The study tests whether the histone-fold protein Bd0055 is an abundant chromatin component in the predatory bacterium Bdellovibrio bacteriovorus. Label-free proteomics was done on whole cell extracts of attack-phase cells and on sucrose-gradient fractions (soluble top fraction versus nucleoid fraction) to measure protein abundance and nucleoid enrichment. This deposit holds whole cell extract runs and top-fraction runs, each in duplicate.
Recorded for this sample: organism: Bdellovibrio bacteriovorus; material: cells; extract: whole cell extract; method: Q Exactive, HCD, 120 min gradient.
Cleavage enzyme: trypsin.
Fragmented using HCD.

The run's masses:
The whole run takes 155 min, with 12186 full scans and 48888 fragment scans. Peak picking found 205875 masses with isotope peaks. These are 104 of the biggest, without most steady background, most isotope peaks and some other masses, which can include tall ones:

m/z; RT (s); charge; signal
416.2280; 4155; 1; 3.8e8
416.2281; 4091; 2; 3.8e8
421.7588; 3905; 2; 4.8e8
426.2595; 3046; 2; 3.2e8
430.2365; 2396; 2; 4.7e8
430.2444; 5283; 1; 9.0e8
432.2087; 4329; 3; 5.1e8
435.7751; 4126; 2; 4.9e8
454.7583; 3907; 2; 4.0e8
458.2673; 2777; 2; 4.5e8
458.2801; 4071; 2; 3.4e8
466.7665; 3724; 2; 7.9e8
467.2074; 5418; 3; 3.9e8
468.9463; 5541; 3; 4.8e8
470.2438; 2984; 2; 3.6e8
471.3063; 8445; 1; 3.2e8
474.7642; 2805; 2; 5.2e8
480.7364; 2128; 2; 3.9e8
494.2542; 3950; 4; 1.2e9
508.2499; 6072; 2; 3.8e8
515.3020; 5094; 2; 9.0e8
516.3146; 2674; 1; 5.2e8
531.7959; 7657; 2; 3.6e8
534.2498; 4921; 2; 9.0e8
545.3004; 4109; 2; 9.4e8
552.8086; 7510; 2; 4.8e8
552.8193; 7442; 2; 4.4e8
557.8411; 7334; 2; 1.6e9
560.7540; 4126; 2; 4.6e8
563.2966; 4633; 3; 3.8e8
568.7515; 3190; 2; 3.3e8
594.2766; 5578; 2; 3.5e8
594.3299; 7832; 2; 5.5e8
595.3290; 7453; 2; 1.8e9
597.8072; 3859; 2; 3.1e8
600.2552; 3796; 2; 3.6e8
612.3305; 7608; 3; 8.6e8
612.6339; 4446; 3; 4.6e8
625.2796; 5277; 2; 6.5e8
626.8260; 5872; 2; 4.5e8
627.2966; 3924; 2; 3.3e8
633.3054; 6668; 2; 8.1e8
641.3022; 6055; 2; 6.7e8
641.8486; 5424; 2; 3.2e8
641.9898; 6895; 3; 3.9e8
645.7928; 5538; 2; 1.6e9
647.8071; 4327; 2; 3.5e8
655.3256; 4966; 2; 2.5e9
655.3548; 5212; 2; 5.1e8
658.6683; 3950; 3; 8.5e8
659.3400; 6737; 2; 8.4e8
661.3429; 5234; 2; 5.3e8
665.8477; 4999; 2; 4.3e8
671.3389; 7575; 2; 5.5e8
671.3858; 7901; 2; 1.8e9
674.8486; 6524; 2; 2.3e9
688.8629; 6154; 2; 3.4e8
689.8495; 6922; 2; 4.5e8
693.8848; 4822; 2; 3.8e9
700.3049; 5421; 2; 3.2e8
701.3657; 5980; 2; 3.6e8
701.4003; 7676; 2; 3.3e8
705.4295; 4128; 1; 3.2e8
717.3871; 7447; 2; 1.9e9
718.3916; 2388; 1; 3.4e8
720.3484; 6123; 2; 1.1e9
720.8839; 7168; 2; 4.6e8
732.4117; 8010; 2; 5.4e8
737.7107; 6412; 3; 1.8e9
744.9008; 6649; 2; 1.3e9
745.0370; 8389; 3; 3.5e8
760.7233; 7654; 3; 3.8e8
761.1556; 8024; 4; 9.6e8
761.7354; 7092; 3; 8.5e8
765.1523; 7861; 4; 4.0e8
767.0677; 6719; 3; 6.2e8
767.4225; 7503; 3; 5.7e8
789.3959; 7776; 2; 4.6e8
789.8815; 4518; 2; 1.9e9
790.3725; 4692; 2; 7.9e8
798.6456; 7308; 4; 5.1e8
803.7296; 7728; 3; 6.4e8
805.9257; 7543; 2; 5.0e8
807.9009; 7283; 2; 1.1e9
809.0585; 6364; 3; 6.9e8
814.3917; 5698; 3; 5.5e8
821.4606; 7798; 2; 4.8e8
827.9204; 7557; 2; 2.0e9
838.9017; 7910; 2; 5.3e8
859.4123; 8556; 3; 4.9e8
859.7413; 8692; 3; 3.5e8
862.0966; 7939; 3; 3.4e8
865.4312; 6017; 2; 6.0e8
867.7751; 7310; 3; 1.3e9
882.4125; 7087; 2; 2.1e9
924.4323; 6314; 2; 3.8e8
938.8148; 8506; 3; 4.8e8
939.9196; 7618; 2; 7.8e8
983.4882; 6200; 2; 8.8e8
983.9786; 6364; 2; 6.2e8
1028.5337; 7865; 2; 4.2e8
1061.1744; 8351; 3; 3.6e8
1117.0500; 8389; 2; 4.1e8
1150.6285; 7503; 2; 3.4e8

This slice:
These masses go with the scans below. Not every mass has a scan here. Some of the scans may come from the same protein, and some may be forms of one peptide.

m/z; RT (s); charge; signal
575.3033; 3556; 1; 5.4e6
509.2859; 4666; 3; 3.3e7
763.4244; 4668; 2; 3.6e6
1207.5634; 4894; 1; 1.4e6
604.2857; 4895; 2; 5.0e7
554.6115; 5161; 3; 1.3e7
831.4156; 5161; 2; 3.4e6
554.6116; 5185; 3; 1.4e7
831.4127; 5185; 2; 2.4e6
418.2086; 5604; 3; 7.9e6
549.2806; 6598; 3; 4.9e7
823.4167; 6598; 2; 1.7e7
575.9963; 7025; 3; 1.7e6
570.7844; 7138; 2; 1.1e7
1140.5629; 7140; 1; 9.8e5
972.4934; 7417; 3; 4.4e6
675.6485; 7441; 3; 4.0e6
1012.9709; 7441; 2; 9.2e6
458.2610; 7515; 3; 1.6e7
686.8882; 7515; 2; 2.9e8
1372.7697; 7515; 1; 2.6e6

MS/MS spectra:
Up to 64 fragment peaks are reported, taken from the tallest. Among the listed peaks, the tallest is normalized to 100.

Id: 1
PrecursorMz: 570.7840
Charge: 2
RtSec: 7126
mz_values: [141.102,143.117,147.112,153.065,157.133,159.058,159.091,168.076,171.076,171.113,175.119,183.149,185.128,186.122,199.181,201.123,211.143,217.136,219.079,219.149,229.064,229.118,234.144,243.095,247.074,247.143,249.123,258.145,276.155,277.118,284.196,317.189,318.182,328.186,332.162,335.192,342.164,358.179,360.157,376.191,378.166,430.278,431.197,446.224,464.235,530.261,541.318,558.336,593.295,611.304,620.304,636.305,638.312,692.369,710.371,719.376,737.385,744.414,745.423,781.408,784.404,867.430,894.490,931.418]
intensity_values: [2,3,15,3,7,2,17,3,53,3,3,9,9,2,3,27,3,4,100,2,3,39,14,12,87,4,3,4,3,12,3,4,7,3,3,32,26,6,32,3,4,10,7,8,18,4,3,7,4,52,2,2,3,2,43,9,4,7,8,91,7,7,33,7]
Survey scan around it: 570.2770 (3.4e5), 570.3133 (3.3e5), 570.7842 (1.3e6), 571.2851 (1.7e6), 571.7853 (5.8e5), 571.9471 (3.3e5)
What each peak is: 147.112 = y1 +K, 234.144 = y2 +S, 335.192 = y3 +T, 464.235 = y4 +E, 611.304 = y5 +F, 710.371 = y6 +V, 781.408 = y7 +A, 894.490 = y8 +I, 247.074 = b2 +DM, 360.157 = b3 +I, 431.197 = b4 +A, 530.261 = b5 +V, 446.224 = y4-H2O, 593.295 = y5-H2O, 229.064 = b2-H2O, 219.079 = a2, 332.162 = a3, 143.117 = internal-AV-CO, 157.133 = internal-IA-CO, 171.113 = internal-AV, 185.128 = internal-IA, 219.149 = internal-VF-CO, 247.143 = internal-VF, 249.123 = internal-FE-CO, 277.118 = internal-FE, 284.196 = internal-IAV, 318.182 = internal-AVF, 378.166 = internal-FET
Match: DMIAVFETSK, 0.99
Source protein: Peptidyl-prolyl cis-trans isomerase (ppiA, Q6MRB4)

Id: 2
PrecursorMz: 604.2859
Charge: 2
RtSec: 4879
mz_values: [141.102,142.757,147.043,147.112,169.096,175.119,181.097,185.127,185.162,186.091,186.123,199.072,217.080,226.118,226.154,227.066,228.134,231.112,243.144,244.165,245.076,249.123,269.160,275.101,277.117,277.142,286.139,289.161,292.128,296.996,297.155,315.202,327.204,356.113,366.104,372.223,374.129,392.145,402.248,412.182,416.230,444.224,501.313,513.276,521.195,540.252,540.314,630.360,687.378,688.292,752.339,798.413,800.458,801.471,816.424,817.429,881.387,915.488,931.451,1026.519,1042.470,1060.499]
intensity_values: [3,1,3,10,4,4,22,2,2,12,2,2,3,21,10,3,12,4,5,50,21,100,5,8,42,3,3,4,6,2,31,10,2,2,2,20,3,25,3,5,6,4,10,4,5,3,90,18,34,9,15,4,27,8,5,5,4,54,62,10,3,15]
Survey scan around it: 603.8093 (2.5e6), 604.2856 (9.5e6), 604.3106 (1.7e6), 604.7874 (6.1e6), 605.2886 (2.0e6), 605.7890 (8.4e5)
What each peak is: 147.112 = y1 +K, 244.165 = y2 +P, 315.202 = y3 +A, 372.223 = y4 +G, 540.314 = y6 +PA, 687.378 = y7 +F, 816.424 = y8 +E, 931.451 = y9 +D, 1060.499 = y10 +E, 277.117 = b2 +FE, 392.145 = b3 +D, 226.154 = y2-H2O, 798.413 = y8-H2O, 249.123 = a2, 141.102 = internal-PA-CO, 169.096 = internal-PA, 217.080 = internal-ED-CO, 226.118 = internal-PAG, 227.066 = internal-ED-H2O, 245.076 = internal-ED, 297.155 = internal-PAGA, 817.429 = y8 iso1
Match: FEDEFPAGAPK, 0.99
Source protein: Peptidyl-prolyl cis-trans isomerase (ppiA, Q6MRB4)

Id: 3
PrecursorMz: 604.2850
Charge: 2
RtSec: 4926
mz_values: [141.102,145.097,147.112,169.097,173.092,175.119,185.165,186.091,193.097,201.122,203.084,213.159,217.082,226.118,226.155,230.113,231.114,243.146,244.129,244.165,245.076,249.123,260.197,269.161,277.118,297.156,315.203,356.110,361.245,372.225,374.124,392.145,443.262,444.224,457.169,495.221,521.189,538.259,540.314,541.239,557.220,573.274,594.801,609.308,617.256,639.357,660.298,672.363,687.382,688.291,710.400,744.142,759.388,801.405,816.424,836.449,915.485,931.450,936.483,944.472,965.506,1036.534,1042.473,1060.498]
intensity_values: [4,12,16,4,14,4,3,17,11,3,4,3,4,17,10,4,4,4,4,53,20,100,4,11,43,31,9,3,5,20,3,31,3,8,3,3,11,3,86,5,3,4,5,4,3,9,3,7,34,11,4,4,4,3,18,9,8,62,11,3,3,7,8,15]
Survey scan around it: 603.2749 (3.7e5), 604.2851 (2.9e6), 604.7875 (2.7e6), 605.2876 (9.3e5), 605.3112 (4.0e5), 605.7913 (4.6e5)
The same precursor as scan 2. Shared peaks include scan 2's y2, y3, y4, y6, y7, y8, y9 and y10.
What each peak is: 147.112 = y1 +K, 244.165 = y2 +P, 315.203 = y3 +A, 372.225 = y4 +G, 443.262 = y5 +A, 540.314 = y6 +P, 687.382 = y7 +F, 816.424 = y8 +E, 931.450 = y9 +D, 1060.498 = y10 +E, 277.118 = b2 +FE, 392.145 = b3 +D, 521.189 = b4 +E, 226.155 = y2-H2O, 249.123 = a2, 141.102 = internal-PA-CO, 169.097 = internal-PA, 217.082 = internal-ED-CO, 226.118 = internal-PAG, 245.076 = internal-ED, 297.156 = internal-PAGA
Match: FEDEFPAGAPK, 0.99
Source protein: Peptidyl-prolyl cis-trans isomerase (ppiA, Q6MRB4)

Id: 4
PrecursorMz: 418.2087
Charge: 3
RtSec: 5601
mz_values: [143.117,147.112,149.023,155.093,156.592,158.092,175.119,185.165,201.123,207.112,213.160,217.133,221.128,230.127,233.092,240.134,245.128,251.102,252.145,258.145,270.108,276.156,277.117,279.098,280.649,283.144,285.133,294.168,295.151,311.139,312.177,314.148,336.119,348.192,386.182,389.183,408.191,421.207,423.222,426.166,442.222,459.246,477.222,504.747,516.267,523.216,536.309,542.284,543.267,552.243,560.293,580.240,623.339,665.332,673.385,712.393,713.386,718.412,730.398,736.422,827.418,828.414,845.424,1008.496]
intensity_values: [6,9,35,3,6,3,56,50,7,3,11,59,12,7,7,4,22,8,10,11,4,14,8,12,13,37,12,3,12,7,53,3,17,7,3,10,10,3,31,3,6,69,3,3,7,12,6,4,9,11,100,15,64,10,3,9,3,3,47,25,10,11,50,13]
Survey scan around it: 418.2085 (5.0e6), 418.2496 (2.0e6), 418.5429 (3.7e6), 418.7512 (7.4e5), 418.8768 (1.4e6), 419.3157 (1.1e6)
What each peak is: 175.119 = y1 +R, 312.177 = y2 +H, 156.592 = y2 2+, 459.246 = y3 +F, 230.127 = y3 2+, 560.293 = y4 +T, 280.649 = y4 2+, 730.398 = y6 +GL, 845.424 = y7 +D, 1008.496 = y8 +Y, 504.747 = y8 2+, 245.128 = b2 +PF, 408.191 = b3 +Y, 523.216 = b4 +D, 580.240 = b5 +G, 158.092 = y1-NH3, 294.168 = y2-H2O, 295.151 = y2-NH3, 442.222 = y3-NH3, 542.284 = y4-H2O, 543.267 = y4-NH3, 712.393 = y6-H2O, 827.418 = y7-H2O, 217.133 = a2, 552.243 = a5, 251.102 = internal-YD-CO, 279.098 = internal-YD, 283.144 = internal-FY-CO, 285.133 = internal-FH, 311.139 = internal-FY, 336.119 = internal-YDG, 386.182 = internal-TFH, 426.166 = internal-FYD, 828.414 = y7-H2O iso1
Match: PFYDGLTFHR, 0.99
Source protein: Peptidyl-prolyl cis-trans isomerase (ppiA, Q6MRB4)

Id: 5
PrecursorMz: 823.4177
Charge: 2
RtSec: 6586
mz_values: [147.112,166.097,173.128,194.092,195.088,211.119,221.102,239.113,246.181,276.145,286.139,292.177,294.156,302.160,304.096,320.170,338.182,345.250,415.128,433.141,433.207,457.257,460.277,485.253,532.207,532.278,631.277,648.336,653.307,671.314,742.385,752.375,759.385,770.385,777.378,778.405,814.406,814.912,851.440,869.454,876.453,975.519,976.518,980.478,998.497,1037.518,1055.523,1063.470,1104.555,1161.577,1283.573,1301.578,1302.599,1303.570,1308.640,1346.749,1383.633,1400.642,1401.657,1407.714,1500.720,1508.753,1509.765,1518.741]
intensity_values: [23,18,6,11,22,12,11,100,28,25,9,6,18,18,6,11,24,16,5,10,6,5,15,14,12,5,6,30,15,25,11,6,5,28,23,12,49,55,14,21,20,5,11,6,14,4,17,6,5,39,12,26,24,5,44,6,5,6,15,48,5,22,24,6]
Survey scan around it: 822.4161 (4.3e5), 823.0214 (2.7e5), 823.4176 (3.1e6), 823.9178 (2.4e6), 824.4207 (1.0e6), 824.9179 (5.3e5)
What each peak is: 147.112 = y1 +K, 246.181 = y2 +V, 345.250 = y3 +V, 460.277 = y4 +D, 648.336 = y6 +GM, 777.378 = y7 +E, 876.453 = y8 +V, 975.519 = y9 +V, 1104.555 = y10 +E, 1161.577 = y11 +G, 1308.640 = y12 +F, 1407.714 = y13 +V, 1508.753 = y14 +T, 239.113 = b2 +HT, 338.182 = b3 +V, 485.253 = b4 +F, 671.314 = b6 +GE, 770.385 = b7 +V, 869.454 = b8 +V, 998.497 = b9 +E, 1055.523 = b10 +G, 1301.578 = b12 +MD, 1400.642 = b13 +V, 221.102 = b2-H2O, 320.170 = b3-H2O, 653.307 = b6-H2O, 752.375 = b7-H2O, 851.440 = b8-H2O, 980.478 = b9-H2O, 1037.518 = b10-H2O, 1283.573 = b12-H2O, 211.119 = a2, 457.257 = a4, 742.385 = a7, 814.406 = precursor-H2O 2+, 814.912 = precursor-NH3 2+, 286.139 = internal-GEV, 304.096 = internal-GMD, 433.141 = internal-EGMD, 433.207 = internal-VFGE, 1509.765 = y14 iso1
Match: HTVFGEVVEGMDVVK, 0.99
Source protein: Peptidyl-prolyl cis-trans isomerase (ppiA, Q6MRB4)

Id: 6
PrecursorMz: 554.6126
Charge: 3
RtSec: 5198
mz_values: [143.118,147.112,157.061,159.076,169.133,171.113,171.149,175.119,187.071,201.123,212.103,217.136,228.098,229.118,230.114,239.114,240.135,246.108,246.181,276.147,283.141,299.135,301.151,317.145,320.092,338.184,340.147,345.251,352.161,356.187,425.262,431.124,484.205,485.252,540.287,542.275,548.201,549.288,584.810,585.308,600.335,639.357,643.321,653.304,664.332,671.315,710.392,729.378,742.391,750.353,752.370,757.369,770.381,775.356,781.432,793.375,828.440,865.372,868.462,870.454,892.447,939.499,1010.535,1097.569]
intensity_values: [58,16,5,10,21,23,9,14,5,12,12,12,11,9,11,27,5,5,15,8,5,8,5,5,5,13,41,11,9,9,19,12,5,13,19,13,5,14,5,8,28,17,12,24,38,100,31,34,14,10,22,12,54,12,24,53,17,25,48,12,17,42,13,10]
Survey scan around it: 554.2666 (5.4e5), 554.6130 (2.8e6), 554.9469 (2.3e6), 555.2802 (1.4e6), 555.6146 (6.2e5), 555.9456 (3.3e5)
Against scan 5, this peptide measures about 16.00 Da heavier. Recurring here: that scan's b2, b3, b4, b6, b7, y1, y2 and y3. Moved by the same mass: that scan's y6 to 664.332, y7 to 793.375, y8 to 892.447.
What each peak is: 147.112 = y1 +K, 246.181 = y2 +V, 345.251 = y3 +V, 664.332 = y6 +GM[+15.9949]D, 793.375 = y7 +E, 892.447 = y8 +V, 239.114 = b2 +HT, 338.184 = b3 +V, 485.252 = b4 +F, 542.275 = b5 +G, 671.315 = b6 +E, 770.381 = b7 +V, 600.335 = y6-CH4SO, 729.378 = y7-CH4SO, 775.356 = y7-H2O, 828.440 = y8-CH4SO, 653.304 = b6-H2O, 752.370 = b7-H2O, 643.321 = a6, 742.391 = a7, 320.092 = internal-GM[+15.9949]D
Match: HTVFGEVVEGM[+15.9949]DVVK, 0.99
Source protein: Peptidyl-prolyl cis-trans isomerase (ppiA, Q6MRB4)

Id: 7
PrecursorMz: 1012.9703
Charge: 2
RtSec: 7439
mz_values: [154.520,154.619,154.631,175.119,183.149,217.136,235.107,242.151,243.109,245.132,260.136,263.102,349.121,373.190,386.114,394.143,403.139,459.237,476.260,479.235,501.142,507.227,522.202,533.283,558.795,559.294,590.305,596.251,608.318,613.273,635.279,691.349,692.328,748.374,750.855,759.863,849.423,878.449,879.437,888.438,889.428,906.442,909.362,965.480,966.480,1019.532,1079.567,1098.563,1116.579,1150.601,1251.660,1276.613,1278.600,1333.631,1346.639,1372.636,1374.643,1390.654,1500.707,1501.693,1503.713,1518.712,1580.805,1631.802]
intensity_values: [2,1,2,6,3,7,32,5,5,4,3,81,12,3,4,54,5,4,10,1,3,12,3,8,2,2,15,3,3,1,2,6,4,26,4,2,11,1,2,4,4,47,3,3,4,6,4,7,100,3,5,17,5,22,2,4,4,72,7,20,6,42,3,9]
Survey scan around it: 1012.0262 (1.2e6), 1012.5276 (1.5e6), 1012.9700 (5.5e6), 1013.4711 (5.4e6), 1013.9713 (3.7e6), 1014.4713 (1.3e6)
What each peak is: 175.119 = y1 +R, 476.260 = y4 +PGF, 533.283 = y5 +G, 590.305 = y6 +G, 691.349 = y7 +T, 748.374 = y8 +G, 849.423 = y9 +T, 906.442 = y10 +G, 1019.532 = y11 +L, 1116.579 = y12 +P, 558.795 = y12 2+, 1276.613 = y13 +C[+57.0215], 1333.631 = y14 +G, 1390.654 = y15 +G, 1518.712 = y16 +Q, 759.863 = y16 2+, 1631.802 = y17 +I, 263.102 = b2 +DF, 394.143 = b3 +M, 507.227 = b4 +I, 635.279 = b5 +Q, 909.362 = b8 +GGC[+57.0215], 459.237 = y4-NH3, 888.438 = y10-H2O, 1098.563 = y12-H2O, 1372.636 = y15-H2O, 1500.707 = y16-H2O, 1501.693 = y16-NH3, 750.855 = y16-H2O 2+, 235.107 = a2, 479.235 = a4, 217.136 = internal-MI-CO, 242.151 = internal-IQ, 243.109 = internal-QGG, 245.132 = internal-MI, 373.190 = internal-MIQ, 403.139 = internal-QGGC[+57.0215], 559.294 = y12 2+ iso1
Match: DFMIQGGC[+57.0215]PLGTGTGGPGFR, 0.99
Source protein: Peptidyl-prolyl cis-trans isomerase (ppiA, Q6MRB4)

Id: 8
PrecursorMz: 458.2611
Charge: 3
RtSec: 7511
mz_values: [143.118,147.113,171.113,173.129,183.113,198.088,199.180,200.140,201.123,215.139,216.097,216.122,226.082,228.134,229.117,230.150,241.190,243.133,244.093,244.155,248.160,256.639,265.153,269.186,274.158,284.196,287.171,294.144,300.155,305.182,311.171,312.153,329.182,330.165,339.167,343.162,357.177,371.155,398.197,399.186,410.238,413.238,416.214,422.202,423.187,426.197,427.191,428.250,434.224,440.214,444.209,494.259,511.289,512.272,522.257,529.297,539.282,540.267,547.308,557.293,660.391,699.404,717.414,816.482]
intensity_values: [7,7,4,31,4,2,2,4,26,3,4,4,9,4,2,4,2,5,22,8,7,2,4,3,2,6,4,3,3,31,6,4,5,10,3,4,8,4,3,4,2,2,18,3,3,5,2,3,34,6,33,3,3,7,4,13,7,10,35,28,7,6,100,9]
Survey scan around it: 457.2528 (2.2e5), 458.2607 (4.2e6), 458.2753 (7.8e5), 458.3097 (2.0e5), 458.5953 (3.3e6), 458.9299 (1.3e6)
What each peak is: 147.113 = y1 +K, 248.160 = y2 +T, 305.182 = y3 +G, 434.224 = y4 +E, 547.308 = y5 +I, 274.158 = y5 2+, 660.391 = y6 +L, 717.414 = y7 +G, 816.482 = y8 +V, 201.123 = b2 +TV, 330.165 = b3 +E, 444.209 = b4 +N, 557.293 = b5 +I, 230.150 = y2-H2O, 287.171 = y3-H2O, 416.214 = y4-H2O, 529.297 = y5-H2O, 265.153 = y5-H2O 2+, 699.404 = y7-H2O, 183.113 = b2-H2O, 312.153 = b3-H2O, 426.197 = b4-H2O, 539.282 = b5-H2O, 540.267 = b5-NH3, 173.129 = a2, 143.118 = internal-GL-CO, 171.113 = internal-GL, 200.140 = internal-NI-CO, 215.139 = internal-IE-CO, 216.097 = internal-EN-CO, 226.082 = internal-EN-H2O, 228.134 = internal-NI, 229.117 = internal-VE, 243.133 = internal-IE, 244.093 = internal-EN, 284.196 = internal-GLI, 300.155 = internal-IEG, 339.167 = internal-ENI-H2O, 343.162 = internal-VEN, 357.177 = internal-ENI, 413.238 = internal-GLIE
Match: TVENIVGLIEGTK, 0.99
Source protein: Peptidyl-prolyl cis-trans isomerase (ppiA, Q6MRB4)

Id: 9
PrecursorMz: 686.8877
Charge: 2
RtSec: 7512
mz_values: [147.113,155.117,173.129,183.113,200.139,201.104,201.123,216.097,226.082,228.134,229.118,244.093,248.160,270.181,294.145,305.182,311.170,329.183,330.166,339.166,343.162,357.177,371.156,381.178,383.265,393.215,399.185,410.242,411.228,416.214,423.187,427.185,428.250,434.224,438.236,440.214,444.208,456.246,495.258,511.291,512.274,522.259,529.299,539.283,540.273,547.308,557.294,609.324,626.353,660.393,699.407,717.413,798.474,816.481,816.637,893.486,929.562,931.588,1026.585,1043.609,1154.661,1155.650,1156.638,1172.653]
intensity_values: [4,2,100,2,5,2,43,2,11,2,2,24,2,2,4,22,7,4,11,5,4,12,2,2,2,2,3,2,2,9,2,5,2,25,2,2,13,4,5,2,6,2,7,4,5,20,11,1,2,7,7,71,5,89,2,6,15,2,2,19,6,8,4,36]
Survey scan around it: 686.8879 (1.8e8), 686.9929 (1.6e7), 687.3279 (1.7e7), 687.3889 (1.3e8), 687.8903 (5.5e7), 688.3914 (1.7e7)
Same neutral mass as scan 8, in a different charge state and at about the same time. Recurring here: scan 8's y1, y2, y3, y4, y5, y6, y7 and y8.
What each peak is: 147.113 = y1 +K, 248.160 = y2 +T, 305.182 = y3 +G, 434.224 = y4 +E, 547.308 = y5 +I, 660.393 = y6 +L, 717.413 = y7 +G, 816.481 = y8 +V, 929.562 = y9 +I, 1043.609 = y10 +N, 1172.653 = y11 +E, 201.123 = b2 +TV, 330.166 = b3 +E, 444.208 = b4 +N, 557.294 = b5 +I, 416.214 = y4-H2O, 529.299 = y5-H2O, 699.407 = y7-H2O, 798.474 = y8-H2O, 1026.585 = y10-NH3, 183.113 = b2-H2O, 427.185 = b4-NH3, 539.283 = b5-H2O, 173.129 = a2, 200.139 = internal-NI-CO, 216.097 = internal-EN-CO, 226.082 = internal-EN-H2O, 228.134 = internal-NI, 229.118 = internal-VE, 244.093 = internal-EN, 270.181 = internal-IVG, 339.166 = internal-ENI-H2O, 343.162 = internal-VEN, 357.177 = internal-ENI, 383.265 = internal-IVGL, 456.246 = internal-VENI
Match: TVENIVGLIEGTK, 0.99
Source protein: Peptidyl-prolyl cis-trans isomerase (ppiA, Q6MRB4)

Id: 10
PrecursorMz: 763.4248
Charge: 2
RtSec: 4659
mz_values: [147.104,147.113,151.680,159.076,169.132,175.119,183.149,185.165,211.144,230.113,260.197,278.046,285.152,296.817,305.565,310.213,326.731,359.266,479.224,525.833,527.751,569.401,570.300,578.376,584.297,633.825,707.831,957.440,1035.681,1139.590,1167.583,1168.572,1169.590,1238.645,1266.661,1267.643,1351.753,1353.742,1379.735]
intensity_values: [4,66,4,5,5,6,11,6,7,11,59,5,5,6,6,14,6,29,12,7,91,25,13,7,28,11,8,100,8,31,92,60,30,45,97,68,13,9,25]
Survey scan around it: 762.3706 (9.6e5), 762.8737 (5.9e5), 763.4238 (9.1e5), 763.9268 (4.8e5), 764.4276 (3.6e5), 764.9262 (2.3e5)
What each peak is: 147.113 = y1 +K, 260.197 = y2 +I, 359.266 = y3 +V, 569.401 = y5 +PI, 525.833 = y9 2+, 159.076 = b2 +TG, 230.113 = b3 +A, 957.440 = b9, 479.224 = b9 2+, 527.751 = b10 2+ +P, 1167.583 = b11 +I, 584.297 = b11 2+, 1266.661 = b12 +V, 633.825 = b12 2+, 1379.735 = b13 +I, 1139.590 = a11, 183.149 = internal-PI-CO, 211.144 = internal-PI, 310.213 = internal-PIV
Match: TGAMDRPVEPIVIK, 0.99
Source protein: Peptidyl-prolyl cis-trans isomerase (ppiA, Q6MRB4)

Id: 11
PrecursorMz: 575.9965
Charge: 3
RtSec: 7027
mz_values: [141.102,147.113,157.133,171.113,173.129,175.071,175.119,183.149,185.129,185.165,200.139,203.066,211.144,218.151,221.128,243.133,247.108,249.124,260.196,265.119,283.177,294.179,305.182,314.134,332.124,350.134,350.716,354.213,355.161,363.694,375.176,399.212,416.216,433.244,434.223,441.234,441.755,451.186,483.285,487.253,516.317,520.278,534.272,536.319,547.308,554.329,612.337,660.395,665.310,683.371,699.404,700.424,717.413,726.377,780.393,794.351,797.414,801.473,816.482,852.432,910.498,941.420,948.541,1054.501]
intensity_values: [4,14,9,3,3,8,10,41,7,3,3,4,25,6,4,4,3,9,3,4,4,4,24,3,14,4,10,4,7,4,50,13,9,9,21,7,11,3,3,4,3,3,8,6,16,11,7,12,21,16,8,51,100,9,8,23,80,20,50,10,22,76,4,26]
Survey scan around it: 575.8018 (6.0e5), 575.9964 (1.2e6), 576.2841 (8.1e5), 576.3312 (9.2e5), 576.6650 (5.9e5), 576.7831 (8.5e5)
Relative to scan 8, this peptide measures about 353.21 Da heavier. The peaks in common include that scan's y1, y3, y4, y5, y6, y7 and y8. Moved by the same mass: that scan's b2 to 554.329 (b5 here), b3 to 683.371 (b6 here), b4 to 797.414 (b7 here), b5 to 910.498 (b8 here).
What each peak is: 147.113 = y1 +K, 305.182 = y3 +GT, 434.223 = y4 +E, 547.308 = y5 +I, 660.395 = y6 +L, 717.413 = y7 +G, 816.482 = y8 +V, 354.213 = b3 +APK[+57.0215], 554.329 = b5 +TV, 683.371 = b6 +E, 797.414 = b7 +N, 399.212 = b7 2+, 910.498 = b8 +I, 416.216 = y4-H2O, 699.404 = y7-H2O, 536.319 = b5-H2O, 780.393 = b7-NH3, 141.102 = a2, 171.113 = internal-GL, 243.133 = internal-IE, 283.177 = internal-PK[+57.0215], 612.337 = internal-PK[+57.0215]TVE, 726.377 = internal-PK[+57.0215]TVEN
Match: APK[+57.0215]TVENIVGLIEGTK, 0.70 or none of these, 0.30
Source protein: Peptidyl-prolyl cis-trans isomerase (ppiA, Q6MRB4), if the peptide is right

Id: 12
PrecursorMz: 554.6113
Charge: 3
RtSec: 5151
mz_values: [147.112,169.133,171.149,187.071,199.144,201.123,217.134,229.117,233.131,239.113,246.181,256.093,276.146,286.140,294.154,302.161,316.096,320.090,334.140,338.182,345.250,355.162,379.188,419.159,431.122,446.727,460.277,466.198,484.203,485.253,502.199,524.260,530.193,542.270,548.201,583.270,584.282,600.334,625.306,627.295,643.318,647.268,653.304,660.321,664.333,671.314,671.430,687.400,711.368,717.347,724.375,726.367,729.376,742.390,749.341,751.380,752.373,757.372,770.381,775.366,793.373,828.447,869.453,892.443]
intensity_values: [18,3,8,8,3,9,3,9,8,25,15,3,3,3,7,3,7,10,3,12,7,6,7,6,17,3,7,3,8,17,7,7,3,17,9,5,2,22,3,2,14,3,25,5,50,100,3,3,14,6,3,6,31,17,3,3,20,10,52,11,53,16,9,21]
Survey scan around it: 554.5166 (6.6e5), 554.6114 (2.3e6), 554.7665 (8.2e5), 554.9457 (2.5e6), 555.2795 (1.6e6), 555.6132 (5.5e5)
Same precursor as scan 6. The peaks in common include that scan's b6, b7, y1, y2, y3, y6, y7 and y8.
What each peak is: 147.112 = y1 +K, 246.181 = y2 +V, 345.250 = y3 +V, 460.277 = y4 +D, 664.333 = y6 +GM[+15.9949], 793.373 = y7 +E, 892.443 = y8 +V, 446.727 = y8 2+, 239.113 = b2 +HT, 338.182 = b3 +V, 485.253 = b4 +F, 542.270 = b5 +G, 671.314 = b6 +E, 770.381 = b7 +V, 869.453 = b8 +V, 600.334 = y6-CH4SO, 729.376 = y7-CH4SO, 775.366 = y7-H2O, 828.447 = y8-CH4SO, 524.260 = b5-H2O, 653.304 = b6-H2O, 752.373 = b7-H2O, 643.318 = a6, 742.390 = a7, 171.149 = internal-VV-CO, 187.071 = internal-GE, 199.144 = internal-VV, 201.123 = internal-TV, 229.117 = internal-EV, 286.140 = internal-GEV, 320.090 = internal-GM[+15.9949]D, 334.140 = internal-FGE, 419.159 = internal-GM[+15.9949]DV
Match: HTVFGEVVEGM[+15.9949]DVVK, 0.99
Source protein: Peptidyl-prolyl cis-trans isomerase (ppiA, Q6MRB4)

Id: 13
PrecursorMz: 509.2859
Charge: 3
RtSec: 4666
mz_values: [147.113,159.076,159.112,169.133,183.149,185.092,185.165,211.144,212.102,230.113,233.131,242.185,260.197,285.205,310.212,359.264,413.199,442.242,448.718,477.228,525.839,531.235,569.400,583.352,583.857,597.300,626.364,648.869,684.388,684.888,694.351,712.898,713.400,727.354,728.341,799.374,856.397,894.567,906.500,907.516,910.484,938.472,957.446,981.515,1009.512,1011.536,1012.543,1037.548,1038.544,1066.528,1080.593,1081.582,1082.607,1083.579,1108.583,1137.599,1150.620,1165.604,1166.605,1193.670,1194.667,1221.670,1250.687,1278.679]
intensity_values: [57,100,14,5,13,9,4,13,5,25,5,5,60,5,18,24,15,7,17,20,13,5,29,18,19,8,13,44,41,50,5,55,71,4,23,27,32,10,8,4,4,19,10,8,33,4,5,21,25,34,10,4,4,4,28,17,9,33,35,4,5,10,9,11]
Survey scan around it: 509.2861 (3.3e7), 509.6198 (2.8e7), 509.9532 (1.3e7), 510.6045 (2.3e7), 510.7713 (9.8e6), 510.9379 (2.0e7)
The same neutral mass as scan 10, at another charge and at about the same time. Shared peaks include scan 10's b2, b3, b9, y1, y2, y3, y5 and y9 2+.
What each peak is: 147.113 = y1 +K, 260.197 = y2 +I, 359.264 = y3 +V, 569.400 = y5 +PI, 285.205 = y5 2+, 894.567 = y8 +PVE, 525.839 = y9 2+ +R, 583.352 = y10 2+ +D, 648.869 = y11 2+ +M, 684.388 = y12 2+ +A, 712.898 = y13 2+ +G, 159.076 = b2 +TG, 230.113 = b3 +A, 957.446 = b9, 242.185 = y2-H2O, 212.102 = b3-H2O, 310.212 = internal-PIV, 583.857 = y10 2+ iso1, 684.888 = y12 2+ iso1, 713.400 = y13 2+ iso1
Match: TGAMDRPVEPIVIK, 0.99
Source protein: Peptidyl-prolyl cis-trans isomerase (ppiA, Q6MRB4)

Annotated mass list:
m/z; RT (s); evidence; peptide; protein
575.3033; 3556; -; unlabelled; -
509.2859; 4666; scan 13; TGAMDRPVEPIVIK; ppiA
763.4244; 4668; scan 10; TGAMDRPVEPIVIK; ppiA
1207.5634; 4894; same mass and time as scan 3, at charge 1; FEDEFPAGAPK; ppiA
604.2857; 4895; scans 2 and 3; FEDEFPAGAPK; ppiA
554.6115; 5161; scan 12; HTVFGEVVEGM[+15.9949]DVVK; ppiA
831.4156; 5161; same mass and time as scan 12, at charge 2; HTVFGEVVEGM[+15.9949]DVVK; ppiA
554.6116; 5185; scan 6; HTVFGEVVEGM[+15.9949]DVVK; ppiA
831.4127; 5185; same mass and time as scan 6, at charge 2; HTVFGEVVEGM[+15.9949]DVVK; ppiA
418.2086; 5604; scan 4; PFYDGLTFHR; ppiA
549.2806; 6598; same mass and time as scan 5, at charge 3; HTVFGEVVEGMDVVK; ppiA
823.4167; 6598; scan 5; HTVFGEVVEGMDVVK; ppiA
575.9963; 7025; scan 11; APK[+57.0215]TVENIVGLIEGTK (uncertain); ppiA, if the peptide is right
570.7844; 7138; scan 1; DMIAVFETSK; ppiA
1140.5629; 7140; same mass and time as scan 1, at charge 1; DMIAVFETSK; ppiA
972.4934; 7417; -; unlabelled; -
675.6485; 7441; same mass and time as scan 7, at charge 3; DFMIQGGC[+57.0215]PLGTGTGGPGFR; ppiA
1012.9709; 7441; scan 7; DFMIQGGC[+57.0215]PLGTGTGGPGFR; ppiA
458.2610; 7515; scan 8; TVENIVGLIEGTK; ppiA
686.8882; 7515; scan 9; TVENIVGLIEGTK; ppiA
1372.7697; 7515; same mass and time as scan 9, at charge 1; TVENIVGLIEGTK; ppiA

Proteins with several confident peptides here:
- Scans 1, 2, 3, 4, 5, 6, 7, 8, 9, 10, 12 and 13: 7 peptides of Peptidyl-prolyl cis-trans isomerase (ppiA, Q6MRB4). These scans cover residues 43-52, 67-79, 93-102, 106-136, 171-185 and 192-205 of its 211 residues. Scan 11 may belong here too.